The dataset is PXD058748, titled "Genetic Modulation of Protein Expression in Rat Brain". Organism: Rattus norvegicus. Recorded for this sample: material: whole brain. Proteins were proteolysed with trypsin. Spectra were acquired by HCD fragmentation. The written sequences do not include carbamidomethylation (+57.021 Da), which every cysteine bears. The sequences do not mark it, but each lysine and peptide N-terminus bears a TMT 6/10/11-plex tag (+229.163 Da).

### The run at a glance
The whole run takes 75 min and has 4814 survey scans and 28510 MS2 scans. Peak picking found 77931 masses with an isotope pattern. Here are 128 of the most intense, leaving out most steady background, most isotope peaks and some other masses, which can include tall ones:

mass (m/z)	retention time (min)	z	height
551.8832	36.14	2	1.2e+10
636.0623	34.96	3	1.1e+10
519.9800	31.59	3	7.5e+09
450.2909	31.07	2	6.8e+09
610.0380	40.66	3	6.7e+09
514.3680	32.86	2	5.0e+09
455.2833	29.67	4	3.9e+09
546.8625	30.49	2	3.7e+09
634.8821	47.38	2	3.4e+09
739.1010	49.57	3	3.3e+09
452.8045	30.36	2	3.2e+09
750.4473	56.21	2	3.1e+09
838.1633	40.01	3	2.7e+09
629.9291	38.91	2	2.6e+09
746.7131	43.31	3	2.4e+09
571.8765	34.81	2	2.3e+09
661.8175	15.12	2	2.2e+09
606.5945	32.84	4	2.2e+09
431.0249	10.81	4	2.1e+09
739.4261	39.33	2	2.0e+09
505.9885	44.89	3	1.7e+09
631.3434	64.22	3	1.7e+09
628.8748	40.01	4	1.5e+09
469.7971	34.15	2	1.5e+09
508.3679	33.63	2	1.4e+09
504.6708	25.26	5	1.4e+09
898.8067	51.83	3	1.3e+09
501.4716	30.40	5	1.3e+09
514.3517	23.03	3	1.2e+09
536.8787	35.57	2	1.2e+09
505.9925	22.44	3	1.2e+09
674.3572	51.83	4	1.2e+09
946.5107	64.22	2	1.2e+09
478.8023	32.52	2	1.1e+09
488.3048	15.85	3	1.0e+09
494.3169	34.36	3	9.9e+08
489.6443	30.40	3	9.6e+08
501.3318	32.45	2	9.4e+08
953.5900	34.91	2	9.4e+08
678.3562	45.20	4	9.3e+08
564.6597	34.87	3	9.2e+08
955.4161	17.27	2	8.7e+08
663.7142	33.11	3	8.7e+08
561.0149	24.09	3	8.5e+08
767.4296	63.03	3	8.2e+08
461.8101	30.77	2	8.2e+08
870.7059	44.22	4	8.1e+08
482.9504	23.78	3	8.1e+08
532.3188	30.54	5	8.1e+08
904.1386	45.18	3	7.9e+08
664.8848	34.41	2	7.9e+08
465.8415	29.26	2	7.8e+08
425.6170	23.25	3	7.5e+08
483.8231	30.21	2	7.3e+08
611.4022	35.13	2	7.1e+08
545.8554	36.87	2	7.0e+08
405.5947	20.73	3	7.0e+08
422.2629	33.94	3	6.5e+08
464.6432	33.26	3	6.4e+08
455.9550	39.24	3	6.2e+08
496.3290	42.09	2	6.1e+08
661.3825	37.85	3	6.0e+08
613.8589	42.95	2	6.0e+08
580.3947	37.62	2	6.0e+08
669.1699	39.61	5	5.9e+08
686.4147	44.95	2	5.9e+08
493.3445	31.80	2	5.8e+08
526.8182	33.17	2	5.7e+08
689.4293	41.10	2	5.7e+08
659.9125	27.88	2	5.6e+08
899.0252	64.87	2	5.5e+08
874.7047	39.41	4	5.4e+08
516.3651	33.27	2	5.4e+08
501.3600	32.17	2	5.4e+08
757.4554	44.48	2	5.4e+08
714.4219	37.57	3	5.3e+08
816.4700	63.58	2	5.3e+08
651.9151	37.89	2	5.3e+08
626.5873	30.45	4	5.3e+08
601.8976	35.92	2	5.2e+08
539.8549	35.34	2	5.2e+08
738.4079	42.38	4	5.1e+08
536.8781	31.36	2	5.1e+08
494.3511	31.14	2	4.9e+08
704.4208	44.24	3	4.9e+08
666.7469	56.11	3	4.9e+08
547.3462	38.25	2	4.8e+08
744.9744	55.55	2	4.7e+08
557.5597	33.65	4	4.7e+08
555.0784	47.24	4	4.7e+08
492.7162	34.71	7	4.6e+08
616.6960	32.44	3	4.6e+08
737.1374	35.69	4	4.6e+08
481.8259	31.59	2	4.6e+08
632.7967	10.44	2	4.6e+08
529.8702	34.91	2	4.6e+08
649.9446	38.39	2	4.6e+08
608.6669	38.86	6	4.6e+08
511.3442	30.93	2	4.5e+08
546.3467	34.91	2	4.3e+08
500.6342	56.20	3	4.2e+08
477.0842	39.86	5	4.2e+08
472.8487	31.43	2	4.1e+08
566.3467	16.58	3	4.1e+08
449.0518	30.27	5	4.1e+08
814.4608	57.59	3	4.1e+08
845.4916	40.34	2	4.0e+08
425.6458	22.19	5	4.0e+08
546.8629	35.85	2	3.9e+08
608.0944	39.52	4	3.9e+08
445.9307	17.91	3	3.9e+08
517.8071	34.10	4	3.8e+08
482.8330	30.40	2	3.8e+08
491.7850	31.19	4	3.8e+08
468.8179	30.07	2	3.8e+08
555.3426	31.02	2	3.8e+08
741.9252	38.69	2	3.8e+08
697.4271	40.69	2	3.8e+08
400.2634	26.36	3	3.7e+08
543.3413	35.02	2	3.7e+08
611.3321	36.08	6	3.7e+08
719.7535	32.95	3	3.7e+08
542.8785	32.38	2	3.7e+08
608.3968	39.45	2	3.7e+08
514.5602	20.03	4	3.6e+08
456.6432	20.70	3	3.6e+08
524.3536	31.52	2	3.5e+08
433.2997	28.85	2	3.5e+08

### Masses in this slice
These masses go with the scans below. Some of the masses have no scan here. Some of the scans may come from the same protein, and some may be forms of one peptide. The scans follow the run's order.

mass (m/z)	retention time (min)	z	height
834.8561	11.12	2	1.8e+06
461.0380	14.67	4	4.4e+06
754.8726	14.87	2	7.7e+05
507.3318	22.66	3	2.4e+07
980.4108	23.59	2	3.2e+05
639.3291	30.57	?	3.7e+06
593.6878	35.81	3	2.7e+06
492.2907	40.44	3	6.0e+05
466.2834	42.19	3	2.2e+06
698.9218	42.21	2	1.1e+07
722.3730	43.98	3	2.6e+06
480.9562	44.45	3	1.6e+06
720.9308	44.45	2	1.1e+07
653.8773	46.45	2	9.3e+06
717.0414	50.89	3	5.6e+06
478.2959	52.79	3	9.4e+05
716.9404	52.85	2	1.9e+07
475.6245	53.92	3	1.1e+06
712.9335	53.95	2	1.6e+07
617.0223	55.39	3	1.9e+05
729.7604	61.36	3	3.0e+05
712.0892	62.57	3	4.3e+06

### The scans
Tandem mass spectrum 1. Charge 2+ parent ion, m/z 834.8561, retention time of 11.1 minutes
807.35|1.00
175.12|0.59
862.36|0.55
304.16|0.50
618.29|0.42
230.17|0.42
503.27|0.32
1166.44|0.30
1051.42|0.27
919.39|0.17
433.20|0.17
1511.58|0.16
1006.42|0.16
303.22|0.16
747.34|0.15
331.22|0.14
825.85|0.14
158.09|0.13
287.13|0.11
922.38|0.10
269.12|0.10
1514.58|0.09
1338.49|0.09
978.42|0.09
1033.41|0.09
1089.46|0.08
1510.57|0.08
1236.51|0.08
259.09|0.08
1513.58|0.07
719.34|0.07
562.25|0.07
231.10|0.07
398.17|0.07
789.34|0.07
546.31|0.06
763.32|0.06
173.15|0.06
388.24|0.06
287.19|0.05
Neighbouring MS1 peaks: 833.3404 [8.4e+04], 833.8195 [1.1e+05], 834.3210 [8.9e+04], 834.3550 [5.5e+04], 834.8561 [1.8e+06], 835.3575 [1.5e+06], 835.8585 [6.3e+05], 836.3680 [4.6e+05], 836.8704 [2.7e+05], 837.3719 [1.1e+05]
Putative peptide: TGDDEDGSTEEER (firm)
From: Otoferlin (Otof, Q9ERC5)
Interpreted peaks:
175.12 y1 +R
304.16 y2 +E
433.20 y3 +E
562.25 y4 +E
807.35 y7 +GST
922.38 y8 +D
1051.42 y9 +E
1166.44 y10 +D
1338.49 y12 +GD
331.22 b1 +T
388.24 b2 +G
503.27 b3 +D
618.29 b4 +D
747.34 b5 +E
862.36 b6 +D
919.39 b7 +G
1006.42 b8 +S
1236.51 b10 +TE
158.09 y1-NH3
287.13 y2-NH3
789.34 y7-H2O
1033.41 y9-H2O
1089.46 b9-H2O
303.22 a1
719.34 a5
978.42 a8
825.85 precursor-H2O(2+)
231.10 int(TE)
259.09 int(EE)
230.17 cleaved tag

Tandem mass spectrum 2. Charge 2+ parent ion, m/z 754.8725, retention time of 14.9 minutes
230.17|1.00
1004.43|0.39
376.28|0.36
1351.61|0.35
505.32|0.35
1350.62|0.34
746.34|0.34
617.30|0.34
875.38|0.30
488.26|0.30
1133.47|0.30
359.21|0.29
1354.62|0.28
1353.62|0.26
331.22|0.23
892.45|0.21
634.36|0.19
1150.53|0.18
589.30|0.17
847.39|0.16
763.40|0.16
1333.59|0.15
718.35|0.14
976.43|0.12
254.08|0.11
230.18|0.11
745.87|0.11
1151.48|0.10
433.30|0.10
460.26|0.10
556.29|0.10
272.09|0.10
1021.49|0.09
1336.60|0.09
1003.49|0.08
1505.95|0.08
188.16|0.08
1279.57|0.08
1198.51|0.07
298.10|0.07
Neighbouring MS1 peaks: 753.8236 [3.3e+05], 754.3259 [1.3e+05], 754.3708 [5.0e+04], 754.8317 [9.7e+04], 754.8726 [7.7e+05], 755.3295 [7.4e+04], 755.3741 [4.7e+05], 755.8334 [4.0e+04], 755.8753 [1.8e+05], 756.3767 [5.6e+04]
Putative peptide: EEEEEEEK (firm)
From: 6-phosphogluconate dehydrogenase, decarboxylating (Q7TP11) (or a close relative)
Interpreted peaks:
376.28 y1 +K
505.32 y2 +E
634.36 y3 +E
763.40 y4 +E
892.45 y5 +E
1021.49 y6 +E
1150.53 y7 +E
359.21 b1 +E
488.26 b2 +E
617.30 b3 +E
746.34 b4 +E
875.38 b5 +E
1004.43 b6 +E
1133.47 b7 +E
1003.49 y6-H2O
331.22 a1
460.26 a2
589.30 a3
718.35 a4
847.39 a5
976.43 a6
745.87 precursor-H2O(2+)
230.17 cleaved tag

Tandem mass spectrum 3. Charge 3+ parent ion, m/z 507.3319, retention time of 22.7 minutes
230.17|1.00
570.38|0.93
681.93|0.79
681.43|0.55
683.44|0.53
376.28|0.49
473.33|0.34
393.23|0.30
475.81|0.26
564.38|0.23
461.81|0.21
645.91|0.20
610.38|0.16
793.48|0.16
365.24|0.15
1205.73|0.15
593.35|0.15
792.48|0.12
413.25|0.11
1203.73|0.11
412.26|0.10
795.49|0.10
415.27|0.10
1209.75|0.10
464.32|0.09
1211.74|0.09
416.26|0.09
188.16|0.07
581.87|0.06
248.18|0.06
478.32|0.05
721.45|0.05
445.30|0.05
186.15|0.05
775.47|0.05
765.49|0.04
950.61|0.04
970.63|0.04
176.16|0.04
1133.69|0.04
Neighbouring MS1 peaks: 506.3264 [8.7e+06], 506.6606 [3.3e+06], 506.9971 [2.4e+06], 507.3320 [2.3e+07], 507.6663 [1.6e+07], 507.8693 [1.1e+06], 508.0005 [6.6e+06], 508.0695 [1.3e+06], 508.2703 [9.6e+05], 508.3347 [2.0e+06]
Putative peptide: YLSKPPK (firm)
From: Disco-interacting protein 2 homolog B (Dip2b, A0ABK0M0J6)
Interpreted peaks:
376.28 y1 +K
473.33 y2 +P
570.38 y3 +P
464.32 y4(2+) +K
564.38 y6(2+) +LS
393.23 b1 +Y
593.35 b3 +LS
950.61 b4 +K
475.81 b4(2+)
365.24 a1
478.32 a2
230.17 cleaved tag

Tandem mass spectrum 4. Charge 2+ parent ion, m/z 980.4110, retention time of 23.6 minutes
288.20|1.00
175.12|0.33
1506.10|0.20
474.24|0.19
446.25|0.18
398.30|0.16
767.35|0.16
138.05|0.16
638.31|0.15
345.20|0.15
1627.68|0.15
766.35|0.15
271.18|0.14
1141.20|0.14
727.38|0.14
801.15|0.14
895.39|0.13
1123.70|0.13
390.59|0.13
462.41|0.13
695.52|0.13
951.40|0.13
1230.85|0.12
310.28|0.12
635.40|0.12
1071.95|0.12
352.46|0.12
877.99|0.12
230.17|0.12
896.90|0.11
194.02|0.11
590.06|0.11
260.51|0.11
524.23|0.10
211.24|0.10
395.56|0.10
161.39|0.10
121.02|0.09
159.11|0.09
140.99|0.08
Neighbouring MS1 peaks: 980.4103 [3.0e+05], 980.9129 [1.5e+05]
Putative peptide: DEYEEDSSDEEDIR (good)
From: Ribosome biogenesis protein BOP1 (Bop1, Q562C2)
Interpreted peaks:
175.12 y1 +R
288.20 y2 +I
345.20 b1 +D
474.24 b2 +E
766.35 b4 +YE
895.39 b5 +E
271.18 y2-NH3
446.25 a2
230.17 cleaved tag

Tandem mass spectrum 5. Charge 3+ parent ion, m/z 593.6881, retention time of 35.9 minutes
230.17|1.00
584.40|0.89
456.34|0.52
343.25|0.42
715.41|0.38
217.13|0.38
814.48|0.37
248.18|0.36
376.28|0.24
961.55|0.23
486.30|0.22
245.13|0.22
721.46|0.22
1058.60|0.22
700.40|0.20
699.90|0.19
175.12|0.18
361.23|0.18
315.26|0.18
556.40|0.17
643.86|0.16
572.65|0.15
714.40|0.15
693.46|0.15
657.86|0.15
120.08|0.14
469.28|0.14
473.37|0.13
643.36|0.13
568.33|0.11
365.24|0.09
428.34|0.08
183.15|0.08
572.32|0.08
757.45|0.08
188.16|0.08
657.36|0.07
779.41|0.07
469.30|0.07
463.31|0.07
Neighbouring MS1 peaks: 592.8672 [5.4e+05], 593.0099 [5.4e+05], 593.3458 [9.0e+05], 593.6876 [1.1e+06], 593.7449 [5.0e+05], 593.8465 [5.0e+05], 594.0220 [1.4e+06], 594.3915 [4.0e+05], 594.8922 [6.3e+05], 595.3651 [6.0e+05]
Putative peptide: LLQHPFVTQPLTR (firm)
From: Mitogen-activated protein kinase kinase kinase kinase 3 (Map4k3, Q924I2)
Interpreted peaks:
175.12 y1 +R
486.30 y4 +PLT
715.41 y6 +TQ
814.48 y7 +V
961.55 y8 +F
1058.60 y9 +P
343.25 b1 +L
456.34 b2 +L
584.40 b3 +Q
721.46 b4 +H
361.23 b4(2+)
469.28 y4-NH3
315.26 a1
428.34 a2
556.40 a3
693.46 a4
217.13 int(PF-CO)
245.13 int(PF)
120.08 Imm-F
230.17 cleaved tag

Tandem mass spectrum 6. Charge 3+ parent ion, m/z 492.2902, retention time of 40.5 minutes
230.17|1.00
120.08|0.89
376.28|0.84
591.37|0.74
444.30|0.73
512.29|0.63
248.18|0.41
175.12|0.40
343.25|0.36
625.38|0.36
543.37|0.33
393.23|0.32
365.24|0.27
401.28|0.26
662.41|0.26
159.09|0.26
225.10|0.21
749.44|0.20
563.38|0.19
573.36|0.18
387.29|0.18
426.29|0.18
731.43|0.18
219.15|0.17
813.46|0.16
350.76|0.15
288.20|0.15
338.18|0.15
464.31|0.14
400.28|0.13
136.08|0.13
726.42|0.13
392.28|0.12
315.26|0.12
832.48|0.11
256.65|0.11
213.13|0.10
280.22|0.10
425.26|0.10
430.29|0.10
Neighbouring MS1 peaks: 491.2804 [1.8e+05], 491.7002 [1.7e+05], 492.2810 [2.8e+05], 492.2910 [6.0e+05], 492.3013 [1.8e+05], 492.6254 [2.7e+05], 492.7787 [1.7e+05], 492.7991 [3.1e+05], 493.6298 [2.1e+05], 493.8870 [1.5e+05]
Putative peptide: LTFASTLSHLR (firm)
From: DNA-directed RNA polymerase subunit beta (Polr2b, A6JCV0)
Interpreted peaks:
175.12 y1 +R
288.20 y2 +L
425.26 y3 +H
213.13 y3(2+)
512.29 y4 +S
256.65 y4(2+)
625.38 y5 +L
726.42 y6 +T
813.46 y7 +S
343.25 b1 +L
444.30 b2 +T
591.37 b3 +F
662.41 b4 +A
749.44 b5 +S
426.29 b2-H2O
573.36 b3-H2O
731.43 b5-H2O
832.48 b6-H2O
315.26 a1
563.38 a3
225.10 int(SH)
338.18 int(LSH)
120.08 Imm-F
230.17 cleaved tag

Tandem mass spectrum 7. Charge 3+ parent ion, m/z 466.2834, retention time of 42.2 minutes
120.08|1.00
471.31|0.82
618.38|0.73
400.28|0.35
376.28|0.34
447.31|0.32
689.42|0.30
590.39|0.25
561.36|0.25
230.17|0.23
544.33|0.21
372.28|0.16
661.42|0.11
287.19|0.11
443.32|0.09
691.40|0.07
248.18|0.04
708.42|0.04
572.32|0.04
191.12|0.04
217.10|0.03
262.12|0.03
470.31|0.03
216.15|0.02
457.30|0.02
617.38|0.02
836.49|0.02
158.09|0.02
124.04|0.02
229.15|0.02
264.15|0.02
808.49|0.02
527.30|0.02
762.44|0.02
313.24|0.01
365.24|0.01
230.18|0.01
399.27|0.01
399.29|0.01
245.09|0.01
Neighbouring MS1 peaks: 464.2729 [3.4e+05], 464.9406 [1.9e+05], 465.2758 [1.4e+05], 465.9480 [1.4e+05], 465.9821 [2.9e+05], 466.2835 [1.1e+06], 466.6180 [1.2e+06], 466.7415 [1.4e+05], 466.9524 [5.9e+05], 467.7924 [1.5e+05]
Putative peptide: GIAFAFNAK (firm)
From: Exportin 7 (Xpo7, F1LQM9)
Interpreted peaks:
376.28 y1 +K
447.31 y2 +A
561.36 y3 +N
708.42 y4 +F
287.19 b1 +G
400.28 b2 +I
471.31 b3 +A
618.38 b4 +F
689.42 b5 +A
836.49 b6 +F
544.33 y3-NH3
691.40 y4-NH3
762.44 y5-NH3
372.28 a2
443.32 a3
590.39 a4
661.42 a5
808.49 a6
262.12 int(FN)
120.08 Imm-F
230.17 cleaved tag

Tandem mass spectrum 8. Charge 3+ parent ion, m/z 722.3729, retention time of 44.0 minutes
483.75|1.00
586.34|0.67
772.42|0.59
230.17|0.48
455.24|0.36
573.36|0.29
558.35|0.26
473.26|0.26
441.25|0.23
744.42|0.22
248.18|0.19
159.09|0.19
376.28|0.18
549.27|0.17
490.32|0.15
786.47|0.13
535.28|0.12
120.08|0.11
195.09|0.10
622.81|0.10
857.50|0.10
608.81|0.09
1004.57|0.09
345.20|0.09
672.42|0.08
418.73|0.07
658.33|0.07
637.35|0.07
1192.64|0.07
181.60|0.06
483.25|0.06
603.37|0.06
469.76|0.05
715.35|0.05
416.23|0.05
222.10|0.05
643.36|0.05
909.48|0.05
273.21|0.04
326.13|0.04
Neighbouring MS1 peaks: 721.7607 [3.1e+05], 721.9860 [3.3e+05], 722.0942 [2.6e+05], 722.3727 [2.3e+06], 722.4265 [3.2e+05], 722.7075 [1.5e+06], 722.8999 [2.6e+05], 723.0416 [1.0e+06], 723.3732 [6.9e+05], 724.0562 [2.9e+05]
Putative peptide: DAGLWHGMFANVM(ox)NK (firm)
From: Disco-interacting protein 2 homolog B (Dip2b, A0ABK0M0J6)
Interpreted peaks:
376.28 y1 +K
490.32 y2 +N
637.35 y3 +M(ox)
345.20 b1 +D
416.23 b2 +A
473.26 b3 +G
586.34 b4 +L
772.42 b5 +W
909.48 b6 +H
455.24 b6(2+)
483.75 b7(2+) +G
549.27 b8(2+) +M
622.81 b9(2+) +F
658.33 b10(2+) +A
715.35 b11(2+) +N
573.36 y3-CH4SO
672.42 y4-CH4SO
786.47 y5-CH4SO
857.50 y6-CH4SO
1004.57 y7-CH4SO
1192.64 y9-CH4SO
558.35 a4
744.42 a5
195.09 int(HG)
326.13 int(HGM)
120.08 Imm-F
159.09 Imm-W
230.17 cleaved tag

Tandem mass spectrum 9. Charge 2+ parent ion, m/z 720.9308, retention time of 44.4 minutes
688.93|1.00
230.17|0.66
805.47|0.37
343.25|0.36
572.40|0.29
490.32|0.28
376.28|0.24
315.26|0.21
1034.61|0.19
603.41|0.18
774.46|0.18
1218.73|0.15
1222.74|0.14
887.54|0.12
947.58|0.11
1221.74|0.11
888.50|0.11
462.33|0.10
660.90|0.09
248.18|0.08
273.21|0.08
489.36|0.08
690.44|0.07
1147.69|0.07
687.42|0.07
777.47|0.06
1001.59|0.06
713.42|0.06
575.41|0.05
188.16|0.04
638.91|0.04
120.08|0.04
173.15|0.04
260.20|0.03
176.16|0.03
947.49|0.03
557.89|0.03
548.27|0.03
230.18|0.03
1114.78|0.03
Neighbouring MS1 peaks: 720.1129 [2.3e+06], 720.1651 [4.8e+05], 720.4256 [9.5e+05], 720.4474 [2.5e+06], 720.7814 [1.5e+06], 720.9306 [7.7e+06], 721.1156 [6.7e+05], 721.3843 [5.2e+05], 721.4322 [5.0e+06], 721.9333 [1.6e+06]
Putative peptide: LFLSDM(ox)IK (firm)
From: Neurobeachin (Nbea, A0A8I6AP41)
Interpreted peaks:
376.28 y1 +K
489.36 y2 +I
343.25 b1 +L
490.32 b2 +F
603.41 b3 +L
690.44 b4 +S
805.47 b5 +D
572.40 y3-CH4SO
687.42 y4-CH4SO
774.46 y5-CH4SO
887.54 y6-CH4SO
1034.61 y7-CH4SO
888.50 b6-CH4SO
1001.59 b7-CH4SO
315.26 a1
462.33 a2
575.41 a3
777.47 a5
688.93 precursor-CH4SO(2+)
120.08 Imm-F
230.17 cleaved tag

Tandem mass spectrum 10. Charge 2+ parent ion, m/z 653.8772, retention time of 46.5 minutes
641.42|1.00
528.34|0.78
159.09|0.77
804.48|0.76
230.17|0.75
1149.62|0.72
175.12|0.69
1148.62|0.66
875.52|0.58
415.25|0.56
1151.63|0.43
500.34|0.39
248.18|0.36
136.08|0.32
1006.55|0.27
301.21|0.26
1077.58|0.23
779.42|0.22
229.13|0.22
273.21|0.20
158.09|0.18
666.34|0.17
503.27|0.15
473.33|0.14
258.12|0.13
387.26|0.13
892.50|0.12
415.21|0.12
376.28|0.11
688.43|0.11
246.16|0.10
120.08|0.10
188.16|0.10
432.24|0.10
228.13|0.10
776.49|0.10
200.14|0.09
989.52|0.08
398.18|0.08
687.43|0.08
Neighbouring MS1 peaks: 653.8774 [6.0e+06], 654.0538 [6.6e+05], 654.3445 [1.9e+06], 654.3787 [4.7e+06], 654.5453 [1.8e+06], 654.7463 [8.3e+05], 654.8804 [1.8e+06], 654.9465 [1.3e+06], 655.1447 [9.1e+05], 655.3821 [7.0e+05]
Putative peptide: ANILYAWAR (firm)
From: Peptidylglycine alpha-amidating monooxygenase (Pam, P14925)
Interpreted peaks:
175.12 y1 +R
246.16 y2 +A
432.24 y3 +W
503.27 y4 +A
666.34 y5 +Y
779.42 y6 +L
892.50 y7 +I
1006.55 y8 +N
301.21 b1 +A
415.25 b2 +N
528.34 b3 +I
641.42 b4 +L
804.48 b5 +Y
875.52 b6 +A
158.09 y1-NH3
229.13 y2-NH3
415.21 y3-NH3
989.52 y8-NH3
273.21 a1
387.26 a2
500.34 a3
776.49 a5
200.14 int(NI-CO)
228.13 int(NI)
258.12 int(AW)
136.08 Imm-Y
159.09 Imm-W
230.17 cleaved tag

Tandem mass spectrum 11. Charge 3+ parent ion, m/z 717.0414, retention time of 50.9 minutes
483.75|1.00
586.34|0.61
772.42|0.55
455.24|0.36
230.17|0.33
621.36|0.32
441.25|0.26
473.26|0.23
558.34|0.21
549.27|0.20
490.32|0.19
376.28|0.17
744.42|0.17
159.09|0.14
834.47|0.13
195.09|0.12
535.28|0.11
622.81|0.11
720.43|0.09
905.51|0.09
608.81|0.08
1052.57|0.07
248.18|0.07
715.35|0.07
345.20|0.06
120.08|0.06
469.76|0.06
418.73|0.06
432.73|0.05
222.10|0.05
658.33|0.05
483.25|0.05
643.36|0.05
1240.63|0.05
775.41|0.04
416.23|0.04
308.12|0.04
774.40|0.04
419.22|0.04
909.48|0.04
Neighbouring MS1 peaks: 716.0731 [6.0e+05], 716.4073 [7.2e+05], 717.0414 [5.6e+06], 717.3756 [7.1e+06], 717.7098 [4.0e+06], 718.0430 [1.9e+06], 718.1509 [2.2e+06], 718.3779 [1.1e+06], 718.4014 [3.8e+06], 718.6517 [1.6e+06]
Relative to scan 8, this peptide measures about 15.99 Da lighter. Shared peaks include that scan's b6(2+), b7(2+), b8(2+), b9(2+), b10(2+), b11(2+), y1 and y2. Moved by the same mass: that scan's y3 to 621.36.
Putative peptide: DAGLWHGMFANVMNK (firm)
From: Disco-interacting protein 2 homolog B (Dip2b, A0ABK0M0J6)
Interpreted peaks:
376.28 y1 +K
490.32 y2 +N
621.36 y3 +M
720.43 y4 +V
834.47 y5 +N
905.51 y6 +A
1052.57 y7 +F
1240.63 y9 +GM
345.20 b1 +D
416.23 b2 +A
473.26 b3 +G
586.34 b4 +L
772.42 b5 +W
909.48 b6 +H
455.24 b6(2+)
483.75 b7(2+) +G
549.27 b8(2+) +M
622.81 b9(2+) +F
658.33 b10(2+) +A
715.35 b11(2+) +N
558.34 a4
744.42 a5
195.09 int(HG)
120.08 Imm-F
159.09 Imm-W
230.17 cleaved tag

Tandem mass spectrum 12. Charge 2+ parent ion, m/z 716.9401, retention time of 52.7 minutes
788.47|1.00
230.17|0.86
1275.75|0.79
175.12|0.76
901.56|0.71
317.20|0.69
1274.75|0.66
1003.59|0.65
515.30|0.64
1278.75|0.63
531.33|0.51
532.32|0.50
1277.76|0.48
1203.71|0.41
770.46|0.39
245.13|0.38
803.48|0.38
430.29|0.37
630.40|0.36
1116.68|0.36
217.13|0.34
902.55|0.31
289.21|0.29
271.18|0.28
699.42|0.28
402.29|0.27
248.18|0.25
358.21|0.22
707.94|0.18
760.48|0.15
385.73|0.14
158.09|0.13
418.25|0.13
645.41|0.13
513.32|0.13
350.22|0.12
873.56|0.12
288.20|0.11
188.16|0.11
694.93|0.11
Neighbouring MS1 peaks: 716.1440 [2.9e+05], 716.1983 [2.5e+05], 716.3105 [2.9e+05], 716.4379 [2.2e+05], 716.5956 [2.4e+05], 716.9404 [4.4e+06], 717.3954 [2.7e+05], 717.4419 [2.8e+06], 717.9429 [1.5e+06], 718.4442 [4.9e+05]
Putative peptide: SITVSALPFLR (firm)
From: RCG46046 (Astn1, A6ID38)
Interpreted peaks:
175.12 y1 +R
288.20 y2 +L
532.32 y4 +PF
645.41 y5 +L
803.48 y7 +SA
902.55 y8 +V
1003.59 y9 +T
1116.68 y10 +I
317.20 b1 +S
430.29 b2 +I
531.33 b3 +T
630.40 b4 +V
788.47 b6 +SA
901.56 b7 +L
158.09 y1-NH3
271.18 y2-NH3
418.25 y3-NH3
515.30 y4-NH3
350.22 y6-NH3(2+)
513.32 b3-H2O
699.42 b5-H2O
770.46 b6-H2O
289.21 a1
402.29 a2
760.48 a6
873.56 a7
707.94 precursor-H2O(2+)
217.13 int(PF-CO)
245.13 int(PF)
358.21 int(LPF)
230.17 cleaved tag

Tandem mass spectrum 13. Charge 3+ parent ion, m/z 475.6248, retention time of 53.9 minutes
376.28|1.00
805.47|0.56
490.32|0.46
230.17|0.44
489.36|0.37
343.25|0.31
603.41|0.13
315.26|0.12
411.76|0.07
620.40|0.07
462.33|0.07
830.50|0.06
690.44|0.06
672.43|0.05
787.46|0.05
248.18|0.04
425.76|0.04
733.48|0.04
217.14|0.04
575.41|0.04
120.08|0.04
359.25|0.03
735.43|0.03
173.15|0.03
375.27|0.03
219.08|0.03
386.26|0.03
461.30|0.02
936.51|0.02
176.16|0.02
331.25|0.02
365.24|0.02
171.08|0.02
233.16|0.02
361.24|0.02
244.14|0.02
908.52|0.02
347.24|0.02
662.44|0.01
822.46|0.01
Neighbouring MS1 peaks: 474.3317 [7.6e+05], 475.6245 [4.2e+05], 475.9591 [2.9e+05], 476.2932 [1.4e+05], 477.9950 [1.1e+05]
Compared with scan 9, this peptide measures about 15.99 Da lighter. Shared peaks include that scan's b1, b2, b3, b4, b5, y1 and y2.
Putative peptide: LFLSDMIK (firm)
From: Neurobeachin (Nbea, A0A8I6AP41)
Interpreted peaks:
376.28 y1 +K
489.36 y2 +I
620.40 y3 +M
735.43 y4 +D
822.46 y5 +S
343.25 b1 +L
490.32 b2 +F
603.41 b3 +L
690.44 b4 +S
805.47 b5 +D
936.51 b6 +M
359.25 y1-NH3
672.43 b4-H2O
787.46 b5-H2O
315.26 a1
462.33 a2
575.41 a3
662.44 a4
908.52 a6
120.08 Imm-F
230.17 cleaved tag

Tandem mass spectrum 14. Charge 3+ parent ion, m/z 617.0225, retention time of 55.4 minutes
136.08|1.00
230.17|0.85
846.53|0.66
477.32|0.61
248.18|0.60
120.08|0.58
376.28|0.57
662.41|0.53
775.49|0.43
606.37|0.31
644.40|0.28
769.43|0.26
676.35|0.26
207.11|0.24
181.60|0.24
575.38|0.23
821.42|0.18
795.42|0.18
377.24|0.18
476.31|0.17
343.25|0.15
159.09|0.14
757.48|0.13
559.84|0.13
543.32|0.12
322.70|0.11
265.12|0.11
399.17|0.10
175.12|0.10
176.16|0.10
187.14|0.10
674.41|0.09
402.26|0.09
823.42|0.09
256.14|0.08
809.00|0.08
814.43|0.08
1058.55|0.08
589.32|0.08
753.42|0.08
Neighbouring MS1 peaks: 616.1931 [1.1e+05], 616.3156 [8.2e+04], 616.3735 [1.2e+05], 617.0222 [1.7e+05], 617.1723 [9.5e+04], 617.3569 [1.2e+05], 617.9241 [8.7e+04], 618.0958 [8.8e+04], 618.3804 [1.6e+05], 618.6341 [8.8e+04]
Putative peptide: FVVSLAYAYETK (firm)
From: G protein-coupled receptor kinase 6 (Grk6, P97711)
Interpreted peaks:
376.28 y1 +K
477.32 y2 +T
606.37 y3 +E
769.43 y4 +Y
377.24 b1 +F
476.31 b2 +V
575.38 b3 +V
662.41 b4 +S
775.49 b5 +L
846.53 b6 +A
644.40 b4-H2O
757.48 b5-H2O
120.08 Imm-F
136.08 Imm-Y
230.17 cleaved tag

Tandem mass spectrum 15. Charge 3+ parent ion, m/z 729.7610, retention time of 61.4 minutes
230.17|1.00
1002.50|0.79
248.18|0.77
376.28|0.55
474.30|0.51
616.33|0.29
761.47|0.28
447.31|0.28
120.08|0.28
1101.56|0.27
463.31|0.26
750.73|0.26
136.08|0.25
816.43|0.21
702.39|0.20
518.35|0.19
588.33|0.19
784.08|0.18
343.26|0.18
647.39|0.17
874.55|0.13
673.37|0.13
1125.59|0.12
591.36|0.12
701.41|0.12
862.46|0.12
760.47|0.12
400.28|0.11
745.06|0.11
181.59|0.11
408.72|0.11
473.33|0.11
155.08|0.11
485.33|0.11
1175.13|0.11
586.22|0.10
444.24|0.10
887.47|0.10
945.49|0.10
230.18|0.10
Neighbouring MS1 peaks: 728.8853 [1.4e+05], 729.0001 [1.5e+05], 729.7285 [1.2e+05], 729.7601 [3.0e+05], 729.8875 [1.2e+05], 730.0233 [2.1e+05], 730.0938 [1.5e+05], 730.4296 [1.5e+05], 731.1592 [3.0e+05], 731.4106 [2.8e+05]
Putative peptide: IMPMNADVIVLGLQSK (firm)
From: Actin filament-associated protein 1-like 2 (Afap1l2, A0A8I5ZSJ9)
Interpreted peaks:
376.28 y1 +K
463.31 y2 +S
591.36 y3 +Q
761.47 y5 +GL
874.55 y6 +L
343.26 b1 +I
474.30 b2 +M
702.39 b4 +PM
816.43 b5 +N
887.47 b6 +A
1002.50 b7 +D
1101.56 b8 +V
230.17 cleaved tag

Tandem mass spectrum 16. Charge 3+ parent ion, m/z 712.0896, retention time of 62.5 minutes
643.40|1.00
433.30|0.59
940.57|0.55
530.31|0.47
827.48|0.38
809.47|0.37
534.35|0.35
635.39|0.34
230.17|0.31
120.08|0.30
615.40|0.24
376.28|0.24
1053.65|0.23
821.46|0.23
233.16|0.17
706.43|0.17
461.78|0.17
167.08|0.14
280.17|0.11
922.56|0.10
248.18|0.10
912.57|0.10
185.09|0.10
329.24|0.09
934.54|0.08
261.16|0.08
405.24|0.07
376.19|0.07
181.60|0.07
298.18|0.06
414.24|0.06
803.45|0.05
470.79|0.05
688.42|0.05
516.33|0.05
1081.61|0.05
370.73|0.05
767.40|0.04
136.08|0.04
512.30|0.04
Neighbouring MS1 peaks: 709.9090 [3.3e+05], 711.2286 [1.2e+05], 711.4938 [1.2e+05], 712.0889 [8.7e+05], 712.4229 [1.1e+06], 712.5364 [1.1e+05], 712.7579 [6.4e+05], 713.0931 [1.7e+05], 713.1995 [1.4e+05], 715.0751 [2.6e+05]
Putative peptide: VSNIPSLIFLDATTGK (firm)
From: Nucleoredoxin (Nxn, A0A8I6A4C2)
Interpreted peaks:
376.28 y1 +K
433.30 y2 +G
534.35 y3 +T
635.39 y4 +T
706.43 y5 +A
821.46 y6 +D
934.54 y7 +L
1081.61 y8 +F
329.24 b1 +V
530.31 b3 +SN
643.40 b4 +I
827.48 b6 +PS
940.57 b7 +L
1053.65 b8 +I
516.33 y3-H2O
688.42 y5-H2O
803.45 y6-H2O
512.30 b3-H2O
809.47 b6-H2O
922.56 b7-H2O
615.40 a4
912.57 a7
167.08 int(PS-H2O)
185.09 int(PS)
233.16 int(IF-CO)
261.16 int(IF)
280.17 int(IPS-H2O)
298.18 int(IPS)
376.19 int(FLD)
120.08 Imm-F
230.17 cleaved tag

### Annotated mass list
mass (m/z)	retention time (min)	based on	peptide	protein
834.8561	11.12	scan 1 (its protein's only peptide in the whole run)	TGDDEDGSTEEER	Otof (rests on one peptide)
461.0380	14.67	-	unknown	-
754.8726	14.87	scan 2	EEEEEEEK	6-phosphogluconate dehydrogenase, decarboxylating (Q7TP11) (or a close relative)
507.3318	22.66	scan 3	YLSKPPK	Dip2b
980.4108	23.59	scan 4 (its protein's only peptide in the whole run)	DEYEEDSSDEEDIR	Bop1 (rests on one peptide)
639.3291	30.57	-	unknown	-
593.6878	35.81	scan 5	LLQHPFVTQPLTR	Map4k3
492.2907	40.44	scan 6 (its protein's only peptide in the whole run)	LTFASTLSHLR	Polr2b (rests on one peptide)
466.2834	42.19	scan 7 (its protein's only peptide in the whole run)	GIAFAFNAK	Xpo7 (rests on one peptide)
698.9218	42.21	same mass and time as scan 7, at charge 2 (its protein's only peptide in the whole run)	GIAFAFNAK	Xpo7 (rests on one peptide)
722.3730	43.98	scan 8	DAGLWHGMFANVM(ox)NK	Dip2b
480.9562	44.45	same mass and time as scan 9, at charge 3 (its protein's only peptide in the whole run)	LFLSDM(ox)IK	Nbea (rests on one peptide)
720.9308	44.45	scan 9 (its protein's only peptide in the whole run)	LFLSDM(ox)IK	Nbea (rests on one peptide)
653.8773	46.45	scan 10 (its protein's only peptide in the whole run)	ANILYAWAR	Pam (rests on one peptide)
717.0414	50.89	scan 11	DAGLWHGMFANVMNK	Dip2b
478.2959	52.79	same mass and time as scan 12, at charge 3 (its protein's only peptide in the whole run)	SITVSALPFLR	Astn1 (rests on one peptide)
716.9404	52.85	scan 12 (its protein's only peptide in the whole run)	SITVSALPFLR	Astn1 (rests on one peptide)
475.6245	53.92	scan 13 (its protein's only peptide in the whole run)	LFLSDMIK	Nbea (rests on one peptide)
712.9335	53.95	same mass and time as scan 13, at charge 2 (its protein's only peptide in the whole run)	LFLSDMIK	Nbea (rests on one peptide)
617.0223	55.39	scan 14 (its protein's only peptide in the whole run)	FVVSLAYAYETK	Grk6 (rests on one peptide)
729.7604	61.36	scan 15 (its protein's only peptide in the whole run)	IMPMNADVIVLGLQSK	Afap1l2 (rests on one peptide)
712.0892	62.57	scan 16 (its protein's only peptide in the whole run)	VSNIPSLIFLDATTGK	Nxn (rests on one peptide)

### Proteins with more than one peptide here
- Scans 3, 8 and 11: 2 peptides of Disco-interacting protein 2 homolog B (Dip2b, A0ABK0M0J6). These scans cover residues 491-497 and 561-575 of its 1618 residues.